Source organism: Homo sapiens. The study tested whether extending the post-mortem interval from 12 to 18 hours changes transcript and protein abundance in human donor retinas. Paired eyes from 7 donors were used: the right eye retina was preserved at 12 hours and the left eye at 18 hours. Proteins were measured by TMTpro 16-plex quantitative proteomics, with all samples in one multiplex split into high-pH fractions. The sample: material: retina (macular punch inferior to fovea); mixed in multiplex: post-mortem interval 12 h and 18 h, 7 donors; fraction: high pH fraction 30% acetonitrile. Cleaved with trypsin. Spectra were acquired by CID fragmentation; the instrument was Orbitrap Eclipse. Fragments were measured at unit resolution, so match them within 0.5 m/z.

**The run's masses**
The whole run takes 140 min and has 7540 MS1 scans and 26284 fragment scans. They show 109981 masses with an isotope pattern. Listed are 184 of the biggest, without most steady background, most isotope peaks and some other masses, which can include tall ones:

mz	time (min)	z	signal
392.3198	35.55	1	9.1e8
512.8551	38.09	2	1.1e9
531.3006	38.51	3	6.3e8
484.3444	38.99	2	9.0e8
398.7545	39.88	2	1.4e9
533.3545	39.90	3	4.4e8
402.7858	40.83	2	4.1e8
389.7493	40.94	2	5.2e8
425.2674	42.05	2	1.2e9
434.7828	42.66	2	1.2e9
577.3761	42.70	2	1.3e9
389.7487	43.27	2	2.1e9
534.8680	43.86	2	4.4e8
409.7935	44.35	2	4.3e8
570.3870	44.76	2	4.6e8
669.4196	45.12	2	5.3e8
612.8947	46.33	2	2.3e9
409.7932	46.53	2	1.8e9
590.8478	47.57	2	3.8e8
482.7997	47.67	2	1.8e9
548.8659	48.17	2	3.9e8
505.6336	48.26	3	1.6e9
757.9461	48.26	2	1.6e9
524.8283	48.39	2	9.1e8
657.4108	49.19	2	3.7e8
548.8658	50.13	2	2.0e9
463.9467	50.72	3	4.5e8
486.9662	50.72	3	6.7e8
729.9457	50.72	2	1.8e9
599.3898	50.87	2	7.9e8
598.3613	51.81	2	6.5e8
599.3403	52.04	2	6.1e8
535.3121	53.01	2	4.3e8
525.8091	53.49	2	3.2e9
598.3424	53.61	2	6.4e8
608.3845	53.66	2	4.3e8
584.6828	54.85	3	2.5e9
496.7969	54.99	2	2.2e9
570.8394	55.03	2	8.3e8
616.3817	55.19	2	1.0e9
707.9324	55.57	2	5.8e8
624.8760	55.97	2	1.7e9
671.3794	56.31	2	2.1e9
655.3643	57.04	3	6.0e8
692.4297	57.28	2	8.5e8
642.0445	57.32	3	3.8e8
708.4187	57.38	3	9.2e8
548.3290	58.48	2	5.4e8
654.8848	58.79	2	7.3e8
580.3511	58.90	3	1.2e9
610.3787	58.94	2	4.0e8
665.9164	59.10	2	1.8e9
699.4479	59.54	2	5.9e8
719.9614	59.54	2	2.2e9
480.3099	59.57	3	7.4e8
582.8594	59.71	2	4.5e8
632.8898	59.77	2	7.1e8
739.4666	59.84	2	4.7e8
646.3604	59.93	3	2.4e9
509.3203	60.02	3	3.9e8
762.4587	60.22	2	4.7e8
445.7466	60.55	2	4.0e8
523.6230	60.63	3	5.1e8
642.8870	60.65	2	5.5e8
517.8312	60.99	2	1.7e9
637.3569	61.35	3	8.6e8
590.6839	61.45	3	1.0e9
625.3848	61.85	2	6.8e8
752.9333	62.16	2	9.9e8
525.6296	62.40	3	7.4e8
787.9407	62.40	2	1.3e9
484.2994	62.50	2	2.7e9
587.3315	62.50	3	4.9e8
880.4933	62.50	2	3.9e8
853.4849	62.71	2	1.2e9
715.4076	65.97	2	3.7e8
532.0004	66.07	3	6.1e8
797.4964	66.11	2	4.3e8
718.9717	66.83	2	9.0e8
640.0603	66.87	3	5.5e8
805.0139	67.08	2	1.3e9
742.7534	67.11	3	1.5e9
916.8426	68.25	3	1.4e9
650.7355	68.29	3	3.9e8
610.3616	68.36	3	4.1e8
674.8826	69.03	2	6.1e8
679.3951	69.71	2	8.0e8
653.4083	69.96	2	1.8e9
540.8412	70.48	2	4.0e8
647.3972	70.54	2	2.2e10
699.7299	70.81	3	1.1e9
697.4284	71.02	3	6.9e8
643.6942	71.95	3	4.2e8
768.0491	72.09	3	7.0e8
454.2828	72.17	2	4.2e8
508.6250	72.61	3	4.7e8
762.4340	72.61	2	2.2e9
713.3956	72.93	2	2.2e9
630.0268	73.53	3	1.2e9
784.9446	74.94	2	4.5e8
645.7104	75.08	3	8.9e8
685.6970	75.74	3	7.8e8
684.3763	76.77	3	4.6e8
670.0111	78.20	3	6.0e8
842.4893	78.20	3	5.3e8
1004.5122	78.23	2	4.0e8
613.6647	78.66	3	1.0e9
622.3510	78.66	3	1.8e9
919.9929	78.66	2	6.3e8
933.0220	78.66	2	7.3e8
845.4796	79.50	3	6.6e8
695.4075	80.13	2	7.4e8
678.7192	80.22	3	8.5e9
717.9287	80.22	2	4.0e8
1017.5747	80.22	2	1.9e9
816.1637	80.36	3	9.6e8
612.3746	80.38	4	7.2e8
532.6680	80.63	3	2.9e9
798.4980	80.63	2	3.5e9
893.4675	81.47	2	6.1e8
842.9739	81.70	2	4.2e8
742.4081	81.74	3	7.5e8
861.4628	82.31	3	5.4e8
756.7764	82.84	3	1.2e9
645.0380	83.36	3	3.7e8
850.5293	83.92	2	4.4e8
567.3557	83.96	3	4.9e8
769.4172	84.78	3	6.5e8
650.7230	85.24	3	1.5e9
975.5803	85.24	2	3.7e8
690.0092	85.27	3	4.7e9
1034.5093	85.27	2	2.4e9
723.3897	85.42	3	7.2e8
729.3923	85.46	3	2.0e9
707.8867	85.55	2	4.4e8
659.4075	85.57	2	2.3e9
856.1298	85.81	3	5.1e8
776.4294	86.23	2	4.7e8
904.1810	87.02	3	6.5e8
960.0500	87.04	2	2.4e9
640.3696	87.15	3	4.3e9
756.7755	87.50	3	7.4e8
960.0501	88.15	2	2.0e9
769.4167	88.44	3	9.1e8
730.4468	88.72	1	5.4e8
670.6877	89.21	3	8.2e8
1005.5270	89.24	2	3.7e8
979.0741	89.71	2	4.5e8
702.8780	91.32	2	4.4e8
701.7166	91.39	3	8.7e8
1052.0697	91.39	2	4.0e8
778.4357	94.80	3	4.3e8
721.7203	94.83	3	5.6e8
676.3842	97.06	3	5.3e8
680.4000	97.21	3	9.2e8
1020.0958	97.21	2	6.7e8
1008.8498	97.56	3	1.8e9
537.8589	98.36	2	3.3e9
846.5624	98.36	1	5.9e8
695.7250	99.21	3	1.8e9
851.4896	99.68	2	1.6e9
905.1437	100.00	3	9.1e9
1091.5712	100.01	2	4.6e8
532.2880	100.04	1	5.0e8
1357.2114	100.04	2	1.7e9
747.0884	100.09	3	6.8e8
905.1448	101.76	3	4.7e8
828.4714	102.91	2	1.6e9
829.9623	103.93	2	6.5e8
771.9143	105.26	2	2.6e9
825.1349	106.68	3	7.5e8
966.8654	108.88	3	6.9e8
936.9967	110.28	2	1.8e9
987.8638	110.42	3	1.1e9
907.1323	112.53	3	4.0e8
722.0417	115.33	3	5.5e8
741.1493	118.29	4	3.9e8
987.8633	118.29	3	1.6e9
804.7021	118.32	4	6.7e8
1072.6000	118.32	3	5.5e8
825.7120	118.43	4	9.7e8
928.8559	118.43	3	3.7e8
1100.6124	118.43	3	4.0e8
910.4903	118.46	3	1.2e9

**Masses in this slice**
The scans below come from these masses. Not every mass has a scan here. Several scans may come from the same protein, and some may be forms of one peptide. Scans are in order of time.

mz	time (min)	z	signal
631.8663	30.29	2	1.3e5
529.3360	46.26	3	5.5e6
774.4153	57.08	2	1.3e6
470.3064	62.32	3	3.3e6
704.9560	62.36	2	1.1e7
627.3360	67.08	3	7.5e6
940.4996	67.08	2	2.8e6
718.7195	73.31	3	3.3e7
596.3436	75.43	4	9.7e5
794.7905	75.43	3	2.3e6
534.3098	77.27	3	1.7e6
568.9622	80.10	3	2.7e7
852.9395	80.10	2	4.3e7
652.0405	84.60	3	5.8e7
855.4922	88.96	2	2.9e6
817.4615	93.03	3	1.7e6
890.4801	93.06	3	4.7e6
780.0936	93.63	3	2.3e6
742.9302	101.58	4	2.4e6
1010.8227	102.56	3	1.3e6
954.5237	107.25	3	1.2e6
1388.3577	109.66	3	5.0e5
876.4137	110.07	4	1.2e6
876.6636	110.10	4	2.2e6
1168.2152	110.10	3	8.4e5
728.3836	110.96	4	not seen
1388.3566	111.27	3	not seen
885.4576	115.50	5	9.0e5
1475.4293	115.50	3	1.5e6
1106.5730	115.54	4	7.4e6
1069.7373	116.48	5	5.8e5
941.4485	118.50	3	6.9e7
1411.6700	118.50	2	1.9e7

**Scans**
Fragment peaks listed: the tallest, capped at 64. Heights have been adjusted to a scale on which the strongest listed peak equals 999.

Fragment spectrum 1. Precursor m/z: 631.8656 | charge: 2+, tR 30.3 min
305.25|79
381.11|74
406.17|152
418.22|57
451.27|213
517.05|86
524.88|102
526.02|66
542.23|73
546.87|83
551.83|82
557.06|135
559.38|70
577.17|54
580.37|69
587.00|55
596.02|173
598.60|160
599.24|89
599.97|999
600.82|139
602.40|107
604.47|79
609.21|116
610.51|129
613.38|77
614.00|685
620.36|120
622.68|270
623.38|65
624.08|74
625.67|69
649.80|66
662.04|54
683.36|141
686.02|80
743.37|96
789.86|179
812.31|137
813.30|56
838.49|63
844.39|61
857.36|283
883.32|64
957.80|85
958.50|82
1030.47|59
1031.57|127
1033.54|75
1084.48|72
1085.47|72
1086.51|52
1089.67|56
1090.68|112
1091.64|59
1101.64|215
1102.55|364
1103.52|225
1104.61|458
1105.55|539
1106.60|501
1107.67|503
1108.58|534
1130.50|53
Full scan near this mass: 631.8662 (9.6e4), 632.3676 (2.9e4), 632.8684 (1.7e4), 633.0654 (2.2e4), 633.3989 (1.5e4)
Assignments: no assignments
ID: none found

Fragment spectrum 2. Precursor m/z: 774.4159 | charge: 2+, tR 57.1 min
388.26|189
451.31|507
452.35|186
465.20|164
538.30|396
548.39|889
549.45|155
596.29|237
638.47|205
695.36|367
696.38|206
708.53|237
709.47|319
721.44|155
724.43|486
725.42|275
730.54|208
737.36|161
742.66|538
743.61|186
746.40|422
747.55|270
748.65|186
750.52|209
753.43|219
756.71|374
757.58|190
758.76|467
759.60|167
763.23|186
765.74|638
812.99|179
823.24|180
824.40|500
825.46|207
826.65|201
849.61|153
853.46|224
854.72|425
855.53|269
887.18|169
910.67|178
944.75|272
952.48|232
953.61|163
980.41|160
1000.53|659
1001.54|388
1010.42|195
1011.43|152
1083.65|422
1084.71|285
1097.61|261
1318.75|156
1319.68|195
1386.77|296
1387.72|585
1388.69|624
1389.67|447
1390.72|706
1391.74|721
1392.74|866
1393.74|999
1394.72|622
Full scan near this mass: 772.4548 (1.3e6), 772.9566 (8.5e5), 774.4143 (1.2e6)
Assignments: y(1) = 451.31 | y(1) M+1 = 452.35 | b(1) = 465.20 | y(2) = 538.30 | b(2) = 596.29 | b(3) = 695.36 | b(3) M+1 = 696.38 | y(3) = 724.43 | y(3) M+1 = 725.42 | parent-H2O++ = 765.74 | b(4) = 824.40 | b(4) M+1 = 825.46 | y(4) = 853.46 | y(5) = 952.48 | y(5) M+1 = 953.61 | b(5) = 1010.42 | b(5) M+1 = 1011.43 | y(6) = 1083.65 | y(6) M+1 = 1084.71 | b(6) = 1097.61
ID: [+304.2071]-C[+57.0215]MVEWSK[+304.2071]
Match confidence: 99%
Alternative assignments: none

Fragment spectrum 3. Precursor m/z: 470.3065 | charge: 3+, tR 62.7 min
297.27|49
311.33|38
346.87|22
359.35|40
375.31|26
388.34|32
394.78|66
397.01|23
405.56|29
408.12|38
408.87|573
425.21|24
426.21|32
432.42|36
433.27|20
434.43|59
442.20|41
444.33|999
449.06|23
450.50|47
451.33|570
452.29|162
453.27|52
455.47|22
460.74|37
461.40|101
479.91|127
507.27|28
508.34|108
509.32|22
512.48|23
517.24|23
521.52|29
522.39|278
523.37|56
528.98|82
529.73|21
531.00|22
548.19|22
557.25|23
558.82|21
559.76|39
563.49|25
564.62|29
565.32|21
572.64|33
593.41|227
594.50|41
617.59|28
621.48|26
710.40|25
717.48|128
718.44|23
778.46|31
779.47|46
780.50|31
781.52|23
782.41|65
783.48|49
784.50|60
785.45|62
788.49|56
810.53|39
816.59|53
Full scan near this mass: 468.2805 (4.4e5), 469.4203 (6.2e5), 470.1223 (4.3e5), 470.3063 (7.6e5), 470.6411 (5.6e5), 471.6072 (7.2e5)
Assignments: b(5)++ = 408.87 | b(6)++ = 444.33 | y(1) = 451.33 | y(1) M+1 = 452.29 | a(2) = 461.40 | b(7)++ = 479.91 | y(7)-H2O++ = 508.34 | y(2) = 522.39 | y(2) M+1 = 523.37 | y(3) = 593.41 | y(3) M+1 = 594.50 | b(4) = 717.48 | b(4) M+1 = 718.44 | b(5) = 816.59
ID: [+304.2071]-ALDLVAAK[+304.2071]
Match confidence: 90%
Alternative assignments: none

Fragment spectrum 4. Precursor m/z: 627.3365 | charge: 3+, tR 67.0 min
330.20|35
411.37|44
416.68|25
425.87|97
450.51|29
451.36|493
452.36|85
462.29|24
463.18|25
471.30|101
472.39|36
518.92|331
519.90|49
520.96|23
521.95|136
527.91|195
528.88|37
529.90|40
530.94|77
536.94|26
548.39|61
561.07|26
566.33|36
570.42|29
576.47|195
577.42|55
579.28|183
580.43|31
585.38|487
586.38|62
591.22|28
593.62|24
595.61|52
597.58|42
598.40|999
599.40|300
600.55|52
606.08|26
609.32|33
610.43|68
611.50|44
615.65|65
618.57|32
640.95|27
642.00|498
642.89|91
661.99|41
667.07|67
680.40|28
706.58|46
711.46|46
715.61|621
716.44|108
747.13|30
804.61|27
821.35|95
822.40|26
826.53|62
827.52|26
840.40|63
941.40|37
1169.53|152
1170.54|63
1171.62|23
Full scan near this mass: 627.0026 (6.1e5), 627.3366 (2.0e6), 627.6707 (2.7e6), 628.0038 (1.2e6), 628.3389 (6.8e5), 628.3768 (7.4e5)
Assignments: y(1) = 451.36 | y(1) M+1 = 452.36 | b(5)++ = 471.30 | b(6)-H2O++ = 518.92 | b(6)++ = 527.91 | b(2)-H2O = 548.39 | b(2) = 566.33 | b(7)-H2O++ = 576.47 | b(7)++ = 585.38 | y(2) = 598.40 | y(2) M+1 = 599.40 | b(8)++ = 642.00 | b(3) = 680.40 | y(3) = 711.46 | b(9)++ = 715.61 | y(4) = 826.53 | y(4) M+1 = 827.52 | b(4) = 840.40 | b(5) = 941.40 | b(7) = 1169.53 | b(7) M+1 = 1170.54
ID: [+304.2071]-TC[+57.0215]NC[+57.0215]TLDIFK[+304.2071]
Match confidence: 99%
Alternative assignments: none

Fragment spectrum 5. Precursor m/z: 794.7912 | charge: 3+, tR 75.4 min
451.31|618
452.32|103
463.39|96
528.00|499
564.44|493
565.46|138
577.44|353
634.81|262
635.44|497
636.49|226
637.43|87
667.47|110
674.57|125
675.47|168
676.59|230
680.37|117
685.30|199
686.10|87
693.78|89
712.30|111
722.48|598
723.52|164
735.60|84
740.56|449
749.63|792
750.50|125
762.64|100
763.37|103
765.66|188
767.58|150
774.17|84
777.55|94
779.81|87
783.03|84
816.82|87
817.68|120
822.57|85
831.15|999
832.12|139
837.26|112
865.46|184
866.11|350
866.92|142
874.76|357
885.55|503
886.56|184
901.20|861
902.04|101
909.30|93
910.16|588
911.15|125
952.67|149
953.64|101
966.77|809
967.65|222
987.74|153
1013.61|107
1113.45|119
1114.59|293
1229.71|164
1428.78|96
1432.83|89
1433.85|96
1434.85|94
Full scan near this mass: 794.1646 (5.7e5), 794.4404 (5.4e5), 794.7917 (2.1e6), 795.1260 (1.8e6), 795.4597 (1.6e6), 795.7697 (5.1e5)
Assignments: y(1) = 451.31 | y(1) M+1 = 452.32 | b(6)++ = 463.39 | b(7)++ = 528.00 | y(2) = 564.44 | y(2) M+1 = 565.46 | b(8)++ = 577.44 | b(9)++ = 634.81 | y(3) = 635.44 | y(3) M+1 = 636.49 | b(4) = 675.47 | b(10)-H2O++ = 676.59 | b(10)++ = 685.30 | y(4) = 722.48 | y(4) M+1 = 723.52 | b(11)-H2O++ = 740.56 | b(11)++ = 749.63 | b(12)++ = 831.15 | b(13)-H2O++ = 865.46 | b(13)++ = 874.76 | y(5) = 885.55 | y(5) M+1 = 886.56 | b(14)-H2O++ = 901.20 | b(14)++ = 910.16 | b(15)++ = 966.77 | y(6) = 1013.61 | y(7) = 1114.59 | y(8) = 1229.71
ID: [+304.2071]-GISLLHEVDTQYSALK[+304.2071]
Match confidence: 99%
Alternative assignments: none

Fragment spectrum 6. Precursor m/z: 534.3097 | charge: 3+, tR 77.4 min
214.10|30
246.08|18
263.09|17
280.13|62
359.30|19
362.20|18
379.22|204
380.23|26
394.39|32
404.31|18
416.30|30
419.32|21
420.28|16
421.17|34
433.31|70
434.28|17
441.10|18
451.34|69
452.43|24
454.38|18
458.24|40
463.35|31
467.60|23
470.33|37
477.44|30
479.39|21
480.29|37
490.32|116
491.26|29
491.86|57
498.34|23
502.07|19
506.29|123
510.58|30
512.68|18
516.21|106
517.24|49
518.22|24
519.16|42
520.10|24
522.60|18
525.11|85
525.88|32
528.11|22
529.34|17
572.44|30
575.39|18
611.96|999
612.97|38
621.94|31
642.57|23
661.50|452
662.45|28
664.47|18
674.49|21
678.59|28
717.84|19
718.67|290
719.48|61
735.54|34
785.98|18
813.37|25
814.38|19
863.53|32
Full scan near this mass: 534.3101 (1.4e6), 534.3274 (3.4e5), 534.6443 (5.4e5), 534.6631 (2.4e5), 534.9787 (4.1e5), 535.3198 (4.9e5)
Assignments: y(2) = 280.13 | y(3) = 379.22 | y(3) M+1 = 380.23 | b(2) = 433.31 | b(2) M+1 = 434.28 | b(3) = 490.32 | b(3) M+1 = 491.26 | b(10)++ = 611.96 | b(11)++ = 661.50 | b(5) = 674.49 | b(12)++ = 718.67
ID: [+304.2071]-GAGALLQHGLVNF
Match confidence: 99%
Alternative assignments: none

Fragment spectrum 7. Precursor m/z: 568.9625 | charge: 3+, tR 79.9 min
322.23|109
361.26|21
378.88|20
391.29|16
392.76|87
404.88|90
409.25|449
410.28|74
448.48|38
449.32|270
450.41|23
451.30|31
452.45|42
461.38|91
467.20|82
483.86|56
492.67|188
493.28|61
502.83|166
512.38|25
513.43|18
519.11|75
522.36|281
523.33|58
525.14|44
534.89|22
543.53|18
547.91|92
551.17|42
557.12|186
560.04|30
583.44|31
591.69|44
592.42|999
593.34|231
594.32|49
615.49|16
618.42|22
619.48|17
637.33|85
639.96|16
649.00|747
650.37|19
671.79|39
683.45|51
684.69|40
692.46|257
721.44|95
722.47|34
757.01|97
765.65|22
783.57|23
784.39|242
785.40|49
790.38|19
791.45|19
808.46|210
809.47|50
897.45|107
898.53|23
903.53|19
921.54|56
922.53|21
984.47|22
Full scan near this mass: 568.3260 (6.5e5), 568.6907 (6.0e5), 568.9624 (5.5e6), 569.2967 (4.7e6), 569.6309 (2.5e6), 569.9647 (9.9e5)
Assignments: y(2) = 322.23 | y(6)++ = 361.26 | b(4)++ = 392.76 | y(7)++ = 404.88 | y(3) = 409.25 | y(3) M+1 = 410.28 | b(5)++ = 449.32 | y(8)++ = 461.38 | b(6)++ = 492.67 | y(4) = 522.36 | y(4) M+1 = 523.33 | y(9)++ = 534.89 | b(7)-H2O++ = 547.91 | b(7)++ = 557.12 | b(8)++ = 592.42 | y(5) = 593.34 | y(5) M+1 = 594.32 | b(3) = 637.33 | b(9)++ = 649.00 | b(10)++ = 692.46 | y(6) = 721.44 | y(6) M+1 = 722.47 | b(11)-H2O++ = 757.01 | b(4) = 784.39 | b(4) M+1 = 785.40 | y(7) = 808.46 | y(7) M+1 = 809.47 | b(5) = 897.45 | b(5) M+1 = 898.53 | y(8) = 921.54 | y(8) M+1 = 922.53 | b(6) = 984.47
ID: [+304.2071]-DC[+57.0215]GFLSQALSFR
Match confidence: 99%
Alternative assignments: none

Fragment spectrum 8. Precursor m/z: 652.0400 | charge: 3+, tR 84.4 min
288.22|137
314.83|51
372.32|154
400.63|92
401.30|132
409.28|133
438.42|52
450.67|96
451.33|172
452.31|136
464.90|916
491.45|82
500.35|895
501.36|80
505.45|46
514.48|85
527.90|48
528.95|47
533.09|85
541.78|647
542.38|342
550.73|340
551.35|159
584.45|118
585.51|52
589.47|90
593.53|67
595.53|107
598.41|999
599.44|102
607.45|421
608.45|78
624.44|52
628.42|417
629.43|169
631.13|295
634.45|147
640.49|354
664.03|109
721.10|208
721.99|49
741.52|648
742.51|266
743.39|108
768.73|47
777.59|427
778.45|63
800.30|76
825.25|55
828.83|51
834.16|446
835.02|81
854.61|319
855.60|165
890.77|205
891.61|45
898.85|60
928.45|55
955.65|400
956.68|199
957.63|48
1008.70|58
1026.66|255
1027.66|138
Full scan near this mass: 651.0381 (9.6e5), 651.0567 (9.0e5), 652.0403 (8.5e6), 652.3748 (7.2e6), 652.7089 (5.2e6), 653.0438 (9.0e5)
Assignments: y(2) = 288.22 | b(4)++ = 372.32 | b(5)++ = 400.63 | y(3) = 401.30 | b(6)++ = 464.90 | b(7)-H2O++ = 491.45 | b(7)++ = 500.35 | y(4) = 514.48 | b(8)-H2O++ = 541.78 | b(8)++ = 550.73 | b(9)++ = 607.45 | y(5) = 628.42 | y(5) M+1 = 629.43 | y(12)++ or b(10)++ = 664.03 | b(11)++ = 721.10 | y(6) = 741.52 | y(6) M+1 = 742.51 | b(12)++ = 777.59 | b(5) = 800.30 | b(13)++ = 834.16 | y(7) = 854.61 | y(7) M+1 = 855.60 | b(14)++ = 890.77 | b(6) = 928.45 | y(8) = 955.65 | y(8) M+1 = 956.68 | y(9)-H2O = 1008.70 | y(9) = 1026.66 | y(9) M+1 = 1027.66
ID: [+304.2071]-HDADGQATLLNLLLR
Match confidence: 99%
Alternative assignments: none

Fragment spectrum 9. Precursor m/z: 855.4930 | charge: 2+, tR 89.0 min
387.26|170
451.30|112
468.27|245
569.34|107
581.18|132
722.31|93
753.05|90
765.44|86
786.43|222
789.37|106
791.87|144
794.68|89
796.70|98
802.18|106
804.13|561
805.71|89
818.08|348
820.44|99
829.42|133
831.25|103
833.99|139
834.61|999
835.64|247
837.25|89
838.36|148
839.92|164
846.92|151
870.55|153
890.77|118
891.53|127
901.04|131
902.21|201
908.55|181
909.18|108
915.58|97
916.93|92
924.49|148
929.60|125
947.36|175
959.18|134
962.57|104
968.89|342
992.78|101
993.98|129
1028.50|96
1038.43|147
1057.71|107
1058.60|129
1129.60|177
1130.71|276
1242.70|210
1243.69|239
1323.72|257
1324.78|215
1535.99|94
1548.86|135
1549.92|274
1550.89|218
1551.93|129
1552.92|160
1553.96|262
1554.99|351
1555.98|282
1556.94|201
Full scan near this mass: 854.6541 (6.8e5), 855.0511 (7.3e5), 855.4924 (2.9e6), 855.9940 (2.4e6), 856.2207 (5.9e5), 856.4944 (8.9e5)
Assignments: y(3) = 387.26 | b(1) = 468.27 | y(7) = 786.43 | y(8) = 915.58 | b(5) = 924.49 | y(9) = 1028.50 | b(6) = 1038.43 | y(10) = 1129.60 | y(11) = 1242.70 | b(9) = 1323.72 | b(9) M+1 = 1324.78 | b(11) = 1535.99
ID: [+304.2071]-YLTLENVADLVR
Match confidence: 90%
Alternative assignments: none

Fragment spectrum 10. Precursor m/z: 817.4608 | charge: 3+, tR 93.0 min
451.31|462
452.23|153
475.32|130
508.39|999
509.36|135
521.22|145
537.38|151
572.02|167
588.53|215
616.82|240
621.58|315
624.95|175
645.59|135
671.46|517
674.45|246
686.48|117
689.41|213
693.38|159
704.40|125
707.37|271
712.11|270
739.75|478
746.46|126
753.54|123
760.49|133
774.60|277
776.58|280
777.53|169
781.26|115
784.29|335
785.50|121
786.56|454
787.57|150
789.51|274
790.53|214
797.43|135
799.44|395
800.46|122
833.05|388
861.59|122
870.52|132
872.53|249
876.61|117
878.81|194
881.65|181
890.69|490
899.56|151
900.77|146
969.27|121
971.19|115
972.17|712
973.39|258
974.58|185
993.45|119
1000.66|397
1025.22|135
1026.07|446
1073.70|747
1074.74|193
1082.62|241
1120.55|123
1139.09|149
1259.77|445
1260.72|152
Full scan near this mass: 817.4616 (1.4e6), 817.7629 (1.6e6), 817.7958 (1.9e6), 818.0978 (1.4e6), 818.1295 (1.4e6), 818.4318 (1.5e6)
Assignments: y(1) = 451.31 | y(1) M+1 = 452.23 | b(2) = 475.32 | y(2) = 508.39 | y(2) M+1 = 509.36 | b(8)++ = 537.38 | b(9)-H2O++ = 572.02 | b(3) = 588.53 | b(10)-H2O++ = 621.58 | y(3) = 671.46 | y(9)++ or b(4) = 689.41 | b(11)++ = 712.11 | b(12)++ = 776.58 | y(4) = 786.56 | y(4) M+1 = 787.57 | b(13)++ = 833.05 | b(6) = 861.59 | y(13)++ or b(14)-H2O++ = 881.65 | b(14)++ = 890.69 | y(5) = 899.56 | b(15)++ = 972.17 | b(16)++ = 1000.66 | b(8) = 1073.70 | b(8) M+1 = 1074.74 | b(10) = 1259.77 | b(10) M+1 = 1260.72
ID: [+304.2071]-GILTN[+0.9840]GLVSVYELDYGK[+304.2071]
Match confidence: 90%
Alternative assignments: none

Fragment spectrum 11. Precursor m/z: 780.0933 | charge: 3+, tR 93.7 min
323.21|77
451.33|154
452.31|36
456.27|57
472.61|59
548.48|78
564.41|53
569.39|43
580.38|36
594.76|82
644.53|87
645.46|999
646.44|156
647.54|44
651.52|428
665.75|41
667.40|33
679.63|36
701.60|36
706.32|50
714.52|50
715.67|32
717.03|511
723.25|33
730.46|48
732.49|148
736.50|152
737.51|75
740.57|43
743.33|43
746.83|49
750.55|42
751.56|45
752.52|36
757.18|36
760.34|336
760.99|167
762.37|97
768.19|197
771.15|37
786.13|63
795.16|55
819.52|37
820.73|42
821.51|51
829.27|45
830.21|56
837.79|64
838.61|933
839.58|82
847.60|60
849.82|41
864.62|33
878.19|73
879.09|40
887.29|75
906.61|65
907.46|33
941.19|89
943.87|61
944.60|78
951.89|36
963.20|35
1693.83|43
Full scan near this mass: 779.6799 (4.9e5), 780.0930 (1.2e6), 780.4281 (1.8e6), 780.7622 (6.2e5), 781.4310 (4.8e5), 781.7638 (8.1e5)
Assignments: y(3)++ = 323.21 | y(1) = 451.33 | y(1) M+1 = 452.31 | y(2) = 548.48 | b(8)++ = 594.76 | y(3) = 645.46 | y(3) M+1 = 646.44 | b(9)++ = 651.52 | b(10)++ = 717.03 | y(4) = 732.49 | b(11)-H2O++ = 751.56 | b(11)++ = 760.34 | y(5) = 819.52 | b(13)-H2O++ = 838.61 | b(13)++ = 847.60 | y(6) = 906.61 | y(6) M+1 = 907.46 | b(6) = 944.60 | b(13) = 1693.83
ID: [+304.2071]-NPVVMVDEIMSSSPPK[+304.2071]
Match confidence: 99%
Alternative assignments: none

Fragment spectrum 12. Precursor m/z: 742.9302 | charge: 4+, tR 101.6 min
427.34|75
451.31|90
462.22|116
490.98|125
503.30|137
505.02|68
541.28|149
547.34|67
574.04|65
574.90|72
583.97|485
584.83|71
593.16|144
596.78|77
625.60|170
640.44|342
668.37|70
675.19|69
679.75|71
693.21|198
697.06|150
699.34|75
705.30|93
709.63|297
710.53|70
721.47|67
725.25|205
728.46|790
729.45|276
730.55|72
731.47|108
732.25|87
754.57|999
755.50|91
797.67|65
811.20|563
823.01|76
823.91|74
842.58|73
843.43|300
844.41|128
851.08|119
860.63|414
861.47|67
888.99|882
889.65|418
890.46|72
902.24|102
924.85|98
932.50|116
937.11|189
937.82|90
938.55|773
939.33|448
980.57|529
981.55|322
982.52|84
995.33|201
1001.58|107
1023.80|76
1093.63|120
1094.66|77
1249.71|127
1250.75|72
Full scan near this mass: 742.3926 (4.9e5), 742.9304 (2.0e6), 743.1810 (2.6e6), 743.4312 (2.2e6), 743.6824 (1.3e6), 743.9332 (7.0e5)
Assignments: b(3)++ = 462.22 | y(8)++ = 490.98 | y(9)++ = 547.34 | b(5)++ = 583.97 | y(10)++ = 596.78 | y(11)++ = 625.60 | b(6)++ or y(17)+++ = 640.44 | y(12)++ = 675.19 | b(7)++ = 697.06 | b(14)+++ = 709.63 | y(6) = 728.46 | y(6) M+1 = 729.45 | y(13)++ = 731.47 | b(8)++ = 754.57 | b(9)++ = 811.20 | y(7) = 843.43 | y(7) M+1 = 844.41 | b(10)++ = 860.63 | b(11)++ = 888.99 | y(16)++ = 902.24 | b(20)+++ = 932.50 | b(12)++ = 938.55 | y(8) = 980.57 | y(8) M+1 = 981.55 | b(13)++ = 995.33 | y(9) = 1093.63 | y(9) M+1 = 1094.66 | y(11) = 1249.71 | y(11) M+1 = 1250.75
ID: [+304.2071]-AK[+304.2071]DQDILDLVGVLHDPETLLR
Match confidence: 99%
Alternative assignments: none

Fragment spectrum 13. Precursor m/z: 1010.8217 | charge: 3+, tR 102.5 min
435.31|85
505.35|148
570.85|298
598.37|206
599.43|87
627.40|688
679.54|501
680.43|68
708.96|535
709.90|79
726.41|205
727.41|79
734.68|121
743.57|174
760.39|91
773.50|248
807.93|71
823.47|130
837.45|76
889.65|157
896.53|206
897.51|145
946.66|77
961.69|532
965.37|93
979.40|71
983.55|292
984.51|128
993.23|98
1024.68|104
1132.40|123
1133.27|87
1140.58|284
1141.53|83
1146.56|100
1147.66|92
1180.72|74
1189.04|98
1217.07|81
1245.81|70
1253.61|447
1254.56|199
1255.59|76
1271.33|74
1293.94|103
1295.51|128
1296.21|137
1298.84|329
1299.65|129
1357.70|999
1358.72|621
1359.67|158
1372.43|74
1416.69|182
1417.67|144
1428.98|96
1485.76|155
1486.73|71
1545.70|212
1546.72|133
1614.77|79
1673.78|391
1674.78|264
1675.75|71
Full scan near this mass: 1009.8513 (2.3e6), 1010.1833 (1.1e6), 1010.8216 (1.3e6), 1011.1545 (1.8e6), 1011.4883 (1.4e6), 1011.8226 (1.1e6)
Assignments: y(3) = 435.31 | b(6)++ = 505.35 | b(7)++ = 570.85 | y(4) = 598.37 | y(4) M+1 = 599.43 | b(8)++ = 627.40 | y(11)++ = 679.54 | b(9)++ = 708.96 | y(5) = 726.41 | y(5) M+1 = 727.41 | y(12)++ = 743.57 | b(10)++ = 773.50 | y(13)++ = 807.93 | b(5) = 823.47 | b(11)++ = 837.45 | y(14)++ = 889.65 | y(7) = 896.53 | y(7) M+1 = 897.51 | y(8) = 983.55 | y(8) M+1 = 984.51 | b(14)++ = 1024.68 | b(7) = 1140.58 | b(7) M+1 = 1141.53 | y(9) = 1146.56 | y(9) M+1 = 1147.66 | b(18)++ = 1217.07 | b(8) = 1253.61 | b(8) M+1 = 1254.56 | b(19)++ = 1298.84 | y(11) = 1357.70 | y(11) M+1 = 1358.72 | b(20)++ = 1372.43 | b(9) = 1416.69 | b(9) M+1 = 1417.67 | b(21)++ = 1428.98 | y(12) = 1485.76 | y(12) M+1 = 1486.73 | b(10) = 1545.70 | b(10) M+1 = 1546.72 | y(13) = 1614.77 | b(11) = 1673.78 | b(11) M+1 = 1674.78
ID: [+304.2071]-VDSGC[+57.0215]WMLYEQPNYSGLQYFLR
Match confidence: 99%
Alternative assignments: none

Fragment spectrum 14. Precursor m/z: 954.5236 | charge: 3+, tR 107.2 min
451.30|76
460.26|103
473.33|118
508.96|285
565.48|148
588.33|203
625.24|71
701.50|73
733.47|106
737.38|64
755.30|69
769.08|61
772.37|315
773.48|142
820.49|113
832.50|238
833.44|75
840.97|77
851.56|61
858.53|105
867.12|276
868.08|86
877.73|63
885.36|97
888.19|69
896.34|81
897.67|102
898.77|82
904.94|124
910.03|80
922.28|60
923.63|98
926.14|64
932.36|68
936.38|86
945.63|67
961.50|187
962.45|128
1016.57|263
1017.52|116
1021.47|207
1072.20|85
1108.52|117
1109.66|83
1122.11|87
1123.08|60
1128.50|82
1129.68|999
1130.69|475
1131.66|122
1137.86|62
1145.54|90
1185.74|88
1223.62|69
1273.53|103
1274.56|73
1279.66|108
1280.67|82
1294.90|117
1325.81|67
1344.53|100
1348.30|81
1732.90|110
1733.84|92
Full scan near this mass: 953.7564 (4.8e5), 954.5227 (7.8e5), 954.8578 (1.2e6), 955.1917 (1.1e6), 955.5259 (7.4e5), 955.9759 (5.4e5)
Assignments: y(3) = 460.26 | b(6)++ = 473.33 | b(7)++ = 508.96 | b(8)++ = 565.48 | y(4) = 588.33 | y(5) = 701.50 | b(4) = 733.47 | y(12)++ = 769.08 | b(13)++ = 820.49 | b(5) = 832.50 | b(5) M+1 = 833.44 | y(14)++ = 867.12 | b(14)++ = 877.73 | y(15)++ = 923.63 | b(6) = 945.63 | y(7) = 961.50 | y(7) M+1 = 962.45 | b(7) = 1016.57 | b(7) M+1 = 1017.52 | b(17)-H2O++ = 1072.20 | y(8) = 1108.52 | y(8) M+1 = 1109.66 | b(8) or y(19)++ = 1129.68 | b(18)++ = 1137.86 | y(10) = 1279.66 | y(10) M+1 = 1280.67 | b(20)++ = 1294.90 | b(10) = 1325.81 | b(21)++ = 1344.53 | y(14) = 1732.90 | y(14) M+1 = 1733.84
ID: [+304.2071]-EVAEVIALPVEQGNFPYLQWVR
Match confidence: 99%
Alternative assignments: none

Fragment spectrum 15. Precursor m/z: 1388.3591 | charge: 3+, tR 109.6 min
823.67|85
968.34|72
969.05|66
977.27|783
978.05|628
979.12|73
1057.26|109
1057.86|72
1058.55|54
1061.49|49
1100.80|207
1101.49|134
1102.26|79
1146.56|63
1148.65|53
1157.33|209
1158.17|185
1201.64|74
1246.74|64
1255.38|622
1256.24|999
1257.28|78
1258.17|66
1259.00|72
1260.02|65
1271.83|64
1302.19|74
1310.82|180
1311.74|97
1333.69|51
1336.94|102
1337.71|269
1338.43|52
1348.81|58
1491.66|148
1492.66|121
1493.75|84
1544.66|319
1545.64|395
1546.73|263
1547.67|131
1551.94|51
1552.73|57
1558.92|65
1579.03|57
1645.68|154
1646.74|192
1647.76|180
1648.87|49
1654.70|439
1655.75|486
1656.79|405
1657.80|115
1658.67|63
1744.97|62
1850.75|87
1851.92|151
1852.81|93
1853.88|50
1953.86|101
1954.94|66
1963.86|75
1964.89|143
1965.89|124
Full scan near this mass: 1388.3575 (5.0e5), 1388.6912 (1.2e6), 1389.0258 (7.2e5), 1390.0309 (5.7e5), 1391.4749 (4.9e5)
Assignments: y(14)++ = 823.67 | y(17)++ = 977.27 | y(18)++ = 1057.26 | b(8) = 1061.49 | y(19)++ = 1100.80 | y(10) = 1146.56 | y(20)++ = 1157.33 | y(22)++ = 1255.38 | y(23)++ = 1336.94 | b(13) = 1491.66 | b(13) M+1 = 1492.66 | y(13) = 1544.66 | y(28)++ = 1551.94 | y(14) = 1645.68 | y(14) M+1 = 1646.74 | b(14) = 1654.70 | b(14) M+1 = 1655.75 | b(16) = 1850.75 | b(17) = 1963.86
ID: [+304.2071]-SN[+0.9840]GLGPVMSGNTAYPVISC[+57.0215]PPLTPDWGVQDVWSSLR
Match confidence: 75%
Alternative assignments: none

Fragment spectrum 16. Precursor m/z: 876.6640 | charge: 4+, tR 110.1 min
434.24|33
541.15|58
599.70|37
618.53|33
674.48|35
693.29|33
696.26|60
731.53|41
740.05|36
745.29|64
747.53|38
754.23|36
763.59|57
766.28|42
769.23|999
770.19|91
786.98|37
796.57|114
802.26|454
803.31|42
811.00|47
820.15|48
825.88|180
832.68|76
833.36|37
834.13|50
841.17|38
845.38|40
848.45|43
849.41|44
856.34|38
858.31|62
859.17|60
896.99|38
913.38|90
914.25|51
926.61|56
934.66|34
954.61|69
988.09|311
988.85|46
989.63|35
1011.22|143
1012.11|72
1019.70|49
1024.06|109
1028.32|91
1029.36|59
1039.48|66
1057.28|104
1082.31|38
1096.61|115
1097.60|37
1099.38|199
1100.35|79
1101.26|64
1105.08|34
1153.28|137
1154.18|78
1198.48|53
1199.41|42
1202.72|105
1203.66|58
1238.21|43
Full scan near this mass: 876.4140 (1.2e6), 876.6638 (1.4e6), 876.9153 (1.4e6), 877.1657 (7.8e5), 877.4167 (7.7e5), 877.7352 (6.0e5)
Assignments: y(3) = 434.24 | y(5) = 696.26 | b(4) = 766.28 | y(6) = 856.34 | b(5) or y(7) = 913.38 | b(13)++ = 954.61 | b(14)++ = 1011.22 | y(8) = 1028.32 | y(8) M+1 = 1029.36 | b(15)++ = 1039.48 | y(9)-NH3 = 1082.31 | b(16)++ = 1096.61 | y(9) = 1099.38 | y(9) M+1 = 1100.35 | b(17)++ = 1153.28 | y(10) = 1198.48 | y(10) M+1 = 1199.41 | b(18)++ = 1202.72
ID: [+304.2071]-GM[+15.9949]EQFPHLAFWQDLGNLVADGC[+57.0215]DFVC[+57.0215]R picked at isotope +1
Match confidence: 98%
Alternative assignments: none

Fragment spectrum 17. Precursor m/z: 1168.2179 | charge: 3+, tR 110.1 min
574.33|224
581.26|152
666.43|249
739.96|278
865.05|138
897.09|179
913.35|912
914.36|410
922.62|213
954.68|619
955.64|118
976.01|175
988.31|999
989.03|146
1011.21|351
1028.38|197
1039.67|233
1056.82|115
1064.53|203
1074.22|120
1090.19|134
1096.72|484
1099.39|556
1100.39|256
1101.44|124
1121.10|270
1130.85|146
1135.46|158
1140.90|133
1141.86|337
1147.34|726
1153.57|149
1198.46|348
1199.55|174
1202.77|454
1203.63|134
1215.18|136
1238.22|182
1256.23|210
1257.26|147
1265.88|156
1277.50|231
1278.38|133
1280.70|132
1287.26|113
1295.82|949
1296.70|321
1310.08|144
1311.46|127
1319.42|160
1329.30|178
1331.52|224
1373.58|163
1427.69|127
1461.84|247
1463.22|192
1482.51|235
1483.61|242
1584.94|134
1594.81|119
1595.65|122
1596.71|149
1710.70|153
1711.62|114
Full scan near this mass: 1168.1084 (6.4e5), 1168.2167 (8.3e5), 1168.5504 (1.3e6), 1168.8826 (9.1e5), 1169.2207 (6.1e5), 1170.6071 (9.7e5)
Assignments: b(7)++ = 574.33 | y(4) = 581.26 | b(9)++ = 666.43 | b(10)++ = 739.96 | b(12)++ = 897.09 | y(7) or b(5) = 913.35 | b(13)++ = 954.68 | b(14)++ = 1011.21 | y(8) = 1028.38 | b(15)++ = 1039.67 | b(16)++ = 1096.72 | y(9) = 1099.39 | y(9) M+1 = 1100.39 | b(7) = 1147.34 | y(10) = 1198.46 | y(10) M+1 = 1199.55 | b(18)++ = 1202.77 | b(19)++ or y(21)-H2O++ = 1238.22 | b(20)++ or y(22)++ = 1295.82 | y(11) = 1311.46 | b(9) = 1331.52 | b(23)++ = 1461.84 | y(13) = 1482.51 | y(13) M+1 = 1483.61 | b(25)++ = 1584.94 | y(15) = 1710.70 | y(15) M+1 = 1711.62
ID: [+304.2071]-GM[+15.9949]EQFPHLAFWQDLGNLVADGC[+57.0215]DFVC[+57.0215]R
Match confidence: 99%
Alternative assignments: none

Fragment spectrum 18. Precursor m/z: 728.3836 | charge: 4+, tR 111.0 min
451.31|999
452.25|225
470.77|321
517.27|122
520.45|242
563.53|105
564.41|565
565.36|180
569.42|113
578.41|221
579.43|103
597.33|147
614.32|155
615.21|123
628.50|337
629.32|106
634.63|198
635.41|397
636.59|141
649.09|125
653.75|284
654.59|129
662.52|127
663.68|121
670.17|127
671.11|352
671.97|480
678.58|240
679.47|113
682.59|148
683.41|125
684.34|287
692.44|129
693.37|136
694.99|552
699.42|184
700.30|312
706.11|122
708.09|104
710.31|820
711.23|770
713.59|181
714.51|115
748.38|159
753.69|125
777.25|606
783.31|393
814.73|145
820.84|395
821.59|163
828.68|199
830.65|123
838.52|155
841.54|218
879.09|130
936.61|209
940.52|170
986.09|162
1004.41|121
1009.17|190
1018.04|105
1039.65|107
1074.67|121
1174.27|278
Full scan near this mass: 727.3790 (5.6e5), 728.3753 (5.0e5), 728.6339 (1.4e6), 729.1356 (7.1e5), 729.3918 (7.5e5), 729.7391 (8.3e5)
Assignments: y(1) = 451.31 | y(1) M+1 = 452.25 | y(2) = 564.41 | y(3) = 635.41 | y(3) M+1 = 636.59 | y(10)++ = 748.38 | y(11)++ = 828.68 | b(11)++ = 838.52 | b(4) = 841.54 | y(12)++ = 879.09 | y(13)++ = 936.61 | b(5) = 940.52 | y(14)++ = 986.09 | b(14)++ = 1018.04 | b(6) = 1039.65 | b(15)++ = 1074.67
ID: [+304.2071]-IFLYVVDTC[+57.0215]MEDEDLQALK[+304.2071]
Match confidence: 99%
Alternative assignments: none

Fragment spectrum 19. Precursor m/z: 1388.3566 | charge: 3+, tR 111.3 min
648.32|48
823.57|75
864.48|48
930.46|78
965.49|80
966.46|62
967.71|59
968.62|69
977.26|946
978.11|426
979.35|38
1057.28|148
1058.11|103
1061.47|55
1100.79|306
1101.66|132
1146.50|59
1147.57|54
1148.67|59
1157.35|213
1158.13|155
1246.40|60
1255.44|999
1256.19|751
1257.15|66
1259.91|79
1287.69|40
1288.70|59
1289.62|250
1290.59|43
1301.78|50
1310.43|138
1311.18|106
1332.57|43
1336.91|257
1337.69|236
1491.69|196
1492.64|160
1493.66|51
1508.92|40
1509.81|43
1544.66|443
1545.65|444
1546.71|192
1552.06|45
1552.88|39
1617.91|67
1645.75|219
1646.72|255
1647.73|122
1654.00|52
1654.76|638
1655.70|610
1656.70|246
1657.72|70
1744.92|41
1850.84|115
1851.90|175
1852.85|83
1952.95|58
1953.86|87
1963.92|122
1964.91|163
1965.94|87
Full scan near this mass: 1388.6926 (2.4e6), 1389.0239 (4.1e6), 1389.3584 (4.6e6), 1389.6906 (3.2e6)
Assignments: y(5) = 648.32 | y(14)++ = 823.57 | b(7) = 930.46 | y(17)++ = 977.26 | y(18)++ = 1057.28 | b(8) = 1061.47 | y(19)++ = 1100.79 | y(10) = 1146.50 | y(10) M+1 = 1147.57 | y(20)++ = 1157.35 | y(22)++ = 1255.44 | b(22)++ = 1259.91 | b(23)++ = 1310.43 | y(11) = 1332.57 | y(23)++ = 1336.91 | b(13) = 1491.69 | b(13) M+1 = 1492.64 | y(13) = 1544.66 | y(13) M+1 = 1545.65 | y(28)++ = 1552.06 | y(14) = 1645.75 | y(14) M+1 = 1646.72 | b(14) = 1654.76 | b(14) M+1 = 1655.70 | b(16) = 1850.84 | b(32)++ = 1851.90 | y(17) = 1952.95 | b(17) = 1963.92 | b(17) M+1 = 1964.91
ID: [+304.2071]-SN[+0.9840]GLGPVMSGNTAYPVISC[+57.0215]PPLTPDWGVQDVWSSLR
Match confidence: 75%
Alternative assignments: none

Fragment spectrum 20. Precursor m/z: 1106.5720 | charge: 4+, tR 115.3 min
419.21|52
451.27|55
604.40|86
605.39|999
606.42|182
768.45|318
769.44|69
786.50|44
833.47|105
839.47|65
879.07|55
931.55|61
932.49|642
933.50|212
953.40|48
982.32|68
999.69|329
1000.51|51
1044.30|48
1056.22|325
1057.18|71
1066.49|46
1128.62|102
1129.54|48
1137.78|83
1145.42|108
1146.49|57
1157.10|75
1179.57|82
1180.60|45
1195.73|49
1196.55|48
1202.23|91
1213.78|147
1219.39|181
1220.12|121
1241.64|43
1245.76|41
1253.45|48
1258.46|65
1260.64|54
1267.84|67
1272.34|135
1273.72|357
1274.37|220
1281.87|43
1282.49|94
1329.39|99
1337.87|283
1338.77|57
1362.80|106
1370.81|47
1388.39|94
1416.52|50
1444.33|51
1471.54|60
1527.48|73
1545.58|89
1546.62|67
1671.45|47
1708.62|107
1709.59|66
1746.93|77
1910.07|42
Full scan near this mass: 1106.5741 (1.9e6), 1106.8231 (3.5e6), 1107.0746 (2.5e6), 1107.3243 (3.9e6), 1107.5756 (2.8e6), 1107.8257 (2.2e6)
Assignments: b(1) = 419.21 | y(1) = 451.27 | y(3) = 605.39 | y(3) M+1 = 606.42 | y(4) = 768.45 | y(4) M+1 = 769.44 | b(5) = 833.47 | y(5) = 839.47 | b(6) = 932.49 | b(6) M+1 = 933.50 | b(16)++ = 999.69 | b(17)++ = 1056.22 | y(7)-NH3 = 1066.49 | b(8) = 1128.62 | b(8) M+1 = 1129.54 | b(18)++ = 1137.78 | y(17)++ = 1157.10 | y(8)-NH3 = 1179.57 | y(8)-NH3 M+1 = 1180.60 | b(19)++ = 1202.23 | y(18)++ or a(9) = 1213.78 | b(9) = 1241.64 | b(20)++ = 1245.76 | b(21)-H2O++ = 1272.34 | b(22)++ = 1337.87 | y(21)++ = 1362.80 | b(10) = 1370.81 | b(23)++ = 1388.39 | y(24)++ = 1527.48 | b(31)++ = 1910.07
ID: [+304.2071]-NPFGLVPVLENSQGQLIYESAITC[+57.0215]EYLDEAYPGK[+304.2071]
Match confidence: 90%
Alternative assignments: none

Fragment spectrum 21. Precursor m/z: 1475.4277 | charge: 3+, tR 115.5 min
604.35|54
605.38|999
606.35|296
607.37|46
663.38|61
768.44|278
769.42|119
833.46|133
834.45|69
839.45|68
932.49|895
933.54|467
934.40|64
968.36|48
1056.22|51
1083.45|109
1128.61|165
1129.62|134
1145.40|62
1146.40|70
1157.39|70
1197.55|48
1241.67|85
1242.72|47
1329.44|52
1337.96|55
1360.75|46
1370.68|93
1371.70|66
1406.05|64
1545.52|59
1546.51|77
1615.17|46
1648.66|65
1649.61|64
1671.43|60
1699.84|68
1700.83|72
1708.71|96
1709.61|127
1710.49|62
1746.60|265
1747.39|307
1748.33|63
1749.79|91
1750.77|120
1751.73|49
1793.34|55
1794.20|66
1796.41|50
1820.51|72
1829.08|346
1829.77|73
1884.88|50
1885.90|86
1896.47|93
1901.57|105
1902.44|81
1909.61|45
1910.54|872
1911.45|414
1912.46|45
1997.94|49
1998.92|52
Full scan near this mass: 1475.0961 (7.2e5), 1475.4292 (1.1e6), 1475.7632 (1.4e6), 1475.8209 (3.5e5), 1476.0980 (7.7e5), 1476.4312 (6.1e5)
Assignments: no assignments
ID: no confident match

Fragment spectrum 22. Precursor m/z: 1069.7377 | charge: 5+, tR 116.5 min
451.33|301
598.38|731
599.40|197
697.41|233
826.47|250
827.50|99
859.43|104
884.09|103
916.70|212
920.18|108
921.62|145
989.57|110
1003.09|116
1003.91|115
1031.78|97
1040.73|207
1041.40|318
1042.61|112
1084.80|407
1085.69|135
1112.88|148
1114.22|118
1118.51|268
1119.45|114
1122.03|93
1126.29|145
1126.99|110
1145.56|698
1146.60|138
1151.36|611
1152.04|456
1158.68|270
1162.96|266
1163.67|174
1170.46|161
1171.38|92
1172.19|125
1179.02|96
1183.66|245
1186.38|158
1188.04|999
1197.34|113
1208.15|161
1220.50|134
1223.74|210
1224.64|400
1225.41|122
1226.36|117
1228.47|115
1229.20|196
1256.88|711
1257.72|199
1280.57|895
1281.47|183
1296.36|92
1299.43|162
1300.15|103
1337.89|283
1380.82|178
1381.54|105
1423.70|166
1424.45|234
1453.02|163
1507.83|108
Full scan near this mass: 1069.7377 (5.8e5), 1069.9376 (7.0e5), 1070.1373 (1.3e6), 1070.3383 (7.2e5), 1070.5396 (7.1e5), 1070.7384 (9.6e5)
Assignments: no assignments
ID: none found

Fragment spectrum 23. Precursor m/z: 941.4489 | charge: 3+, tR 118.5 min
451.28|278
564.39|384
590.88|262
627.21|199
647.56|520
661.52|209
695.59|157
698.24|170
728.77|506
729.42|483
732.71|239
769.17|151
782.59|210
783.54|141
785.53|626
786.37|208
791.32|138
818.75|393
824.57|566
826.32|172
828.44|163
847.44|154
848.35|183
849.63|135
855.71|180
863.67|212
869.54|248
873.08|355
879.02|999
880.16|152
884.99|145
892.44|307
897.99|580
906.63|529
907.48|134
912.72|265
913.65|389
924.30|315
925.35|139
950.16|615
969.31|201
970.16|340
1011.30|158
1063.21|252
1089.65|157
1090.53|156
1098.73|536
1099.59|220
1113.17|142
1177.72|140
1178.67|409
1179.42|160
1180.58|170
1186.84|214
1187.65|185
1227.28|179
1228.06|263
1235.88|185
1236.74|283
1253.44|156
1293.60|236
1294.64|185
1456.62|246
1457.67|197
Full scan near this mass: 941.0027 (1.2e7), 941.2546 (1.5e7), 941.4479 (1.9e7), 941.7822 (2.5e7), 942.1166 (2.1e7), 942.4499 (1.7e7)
Assignments: y(5) = 627.21 | y(6) = 698.24 | b(10)++ = 785.53 | b(4) = 791.32 | b(11)++ = 849.63 | b(12)++ = 906.63 | y(8) = 924.30 | y(8) M+1 = 925.35 | b(13)++ = 950.16 | y(9) = 1011.30 | b(15)++ = 1063.21 | b(16)-H2O++ = 1089.65 | b(16)++ = 1098.73 | b(17)++ = 1178.67 | b(7) = 1180.58 | b(18)-H2O++ = 1227.28 | y(11) = 1253.44 | b(8) = 1293.60 | b(8) M+1 = 1294.64 | b(9) = 1456.62 | b(9) M+1 = 1457.67
ID: [+304.2071]-DWQGFLELYLQNSPEAC[+57.0215]DYGL
Match confidence: 90%
Alternative assignments: none

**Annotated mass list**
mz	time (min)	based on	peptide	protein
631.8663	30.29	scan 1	unknown	-
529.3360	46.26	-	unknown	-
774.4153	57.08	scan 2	[+304.2071]-C[+57.0215]MVEWSK[+304.2071]	ARFGEF1 (or a close relative)
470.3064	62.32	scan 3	[+304.2071]-ALDLVAAK[+304.2071]	PSMD3
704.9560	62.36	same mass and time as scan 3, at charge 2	[+304.2071]-ALDLVAAK[+304.2071]	PSMD3
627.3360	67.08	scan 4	[+304.2071]-TC[+57.0215]NC[+57.0215]TLDIFK[+304.2071]	ARFGEF1
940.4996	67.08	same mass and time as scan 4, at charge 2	[+304.2071]-TC[+57.0215]NC[+57.0215]TLDIFK[+304.2071]	ARFGEF1
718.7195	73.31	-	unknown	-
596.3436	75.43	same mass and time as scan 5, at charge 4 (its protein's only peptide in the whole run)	[+304.2071]-GISLLHEVDTQYSALK[+304.2071]	CDR2 (rests on one peptide)
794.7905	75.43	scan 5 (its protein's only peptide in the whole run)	[+304.2071]-GISLLHEVDTQYSALK[+304.2071]	CDR2 (rests on one peptide)
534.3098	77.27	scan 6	[+304.2071]-GAGALLQHGLVNF	SARS2
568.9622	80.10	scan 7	[+304.2071]-DC[+57.0215]GFLSQALSFR	DLG4
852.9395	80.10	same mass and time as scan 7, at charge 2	[+304.2071]-DC[+57.0215]GFLSQALSFR	DLG4
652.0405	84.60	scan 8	[+304.2071]-HDADGQATLLNLLLR	PSMD3
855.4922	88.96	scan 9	[+304.2071]-YLTLENVADLVR	TPP1
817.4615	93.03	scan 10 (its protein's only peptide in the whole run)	[+304.2071]-GILTN[+0.9840]GLVSVYELDYGK[+304.2071]	TDRD7 (rests on one peptide)
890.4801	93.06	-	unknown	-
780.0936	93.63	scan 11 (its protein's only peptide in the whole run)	[+304.2071]-NPVVMVDEIMSSSPPK[+304.2071]	SLC24A4 (rests on one peptide)
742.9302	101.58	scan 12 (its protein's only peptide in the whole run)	[+304.2071]-AK[+304.2071]DQDILDLVGVLHDPETLLR	HMBS (rests on one peptide)
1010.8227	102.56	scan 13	[+304.2071]-VDSGC[+57.0215]WMLYEQPNYSGLQYFLR	CRYGD
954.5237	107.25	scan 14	[+304.2071]-EVAEVIALPVEQGNFPYLQWVR	CUTA
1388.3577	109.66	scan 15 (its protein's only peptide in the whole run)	[+304.2071]-SN[+0.9840]GLGPVMSGNTAYPVISC[+57.0215]PPLTPDWGVQDVWSSLR (uncertain)	PAICS, if the peptide is right (rests on one peptide)
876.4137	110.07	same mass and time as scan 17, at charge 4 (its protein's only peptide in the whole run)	[+304.2071]-GM[+15.9949]EQFPHLAFWQDLGNLVADGC[+57.0215]DFVC[+57.0215]R	M6PR (rests on one peptide)
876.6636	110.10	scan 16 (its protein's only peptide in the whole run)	[+304.2071]-GM[+15.9949]EQFPHLAFWQDLGNLVADGC[+57.0215]DFVC[+57.0215]R picked at isotope +1	M6PR (rests on one peptide)
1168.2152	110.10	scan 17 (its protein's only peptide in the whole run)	[+304.2071]-GM[+15.9949]EQFPHLAFWQDLGNLVADGC[+57.0215]DFVC[+57.0215]R	M6PR (rests on one peptide)
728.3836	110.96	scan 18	[+304.2071]-IFLYVVDTC[+57.0215]MEDEDLQALK[+304.2071]	SEC23A
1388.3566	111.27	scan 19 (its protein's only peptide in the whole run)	[+304.2071]-SN[+0.9840]GLGPVMSGNTAYPVISC[+57.0215]PPLTPDWGVQDVWSSLR (uncertain)	PAICS, if the peptide is right (rests on one peptide)
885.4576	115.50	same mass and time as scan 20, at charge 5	[+304.2071]-NPFGLVPVLENSQGQLIYESAITC[+57.0215]EYLDEAYPGK[+304.2071]	GSTO1
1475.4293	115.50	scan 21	unknown	-
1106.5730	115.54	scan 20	[+304.2071]-NPFGLVPVLENSQGQLIYESAITC[+57.0215]EYLDEAYPGK[+304.2071]	GSTO1
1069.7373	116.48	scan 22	unknown	-
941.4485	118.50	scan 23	[+304.2071]-DWQGFLELYLQNSPEAC[+57.0215]DYGL	GSTO1
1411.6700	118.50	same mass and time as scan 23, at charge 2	[+304.2071]-DWQGFLELYLQNSPEAC[+57.0215]DYGL	GSTO1

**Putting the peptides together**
- Scans 2 and 4: 2 peptides of Brefeldin A-inhibited guanine nucleotide-exchange protein 1 (ARFGEF1, Q9Y6D6). These scans cover residues 622-628 and 1523-1532 of its 1849 residues. 1 of the peptides could also come from a close relative.
- Scans 3 and 8: 2 peptides of 26S proteasome non-ATPase regulatory subunit 3 (PSMD3, O43242). These scans cover residues 202-209 and 242-256 of its 534 residues.
- Scans 20 and 23: 2 peptides of Glutathione S-transferase omega-1 (GSTO1, P78417). These scans cover residues 67-100 and 221-241 of its 241 residues.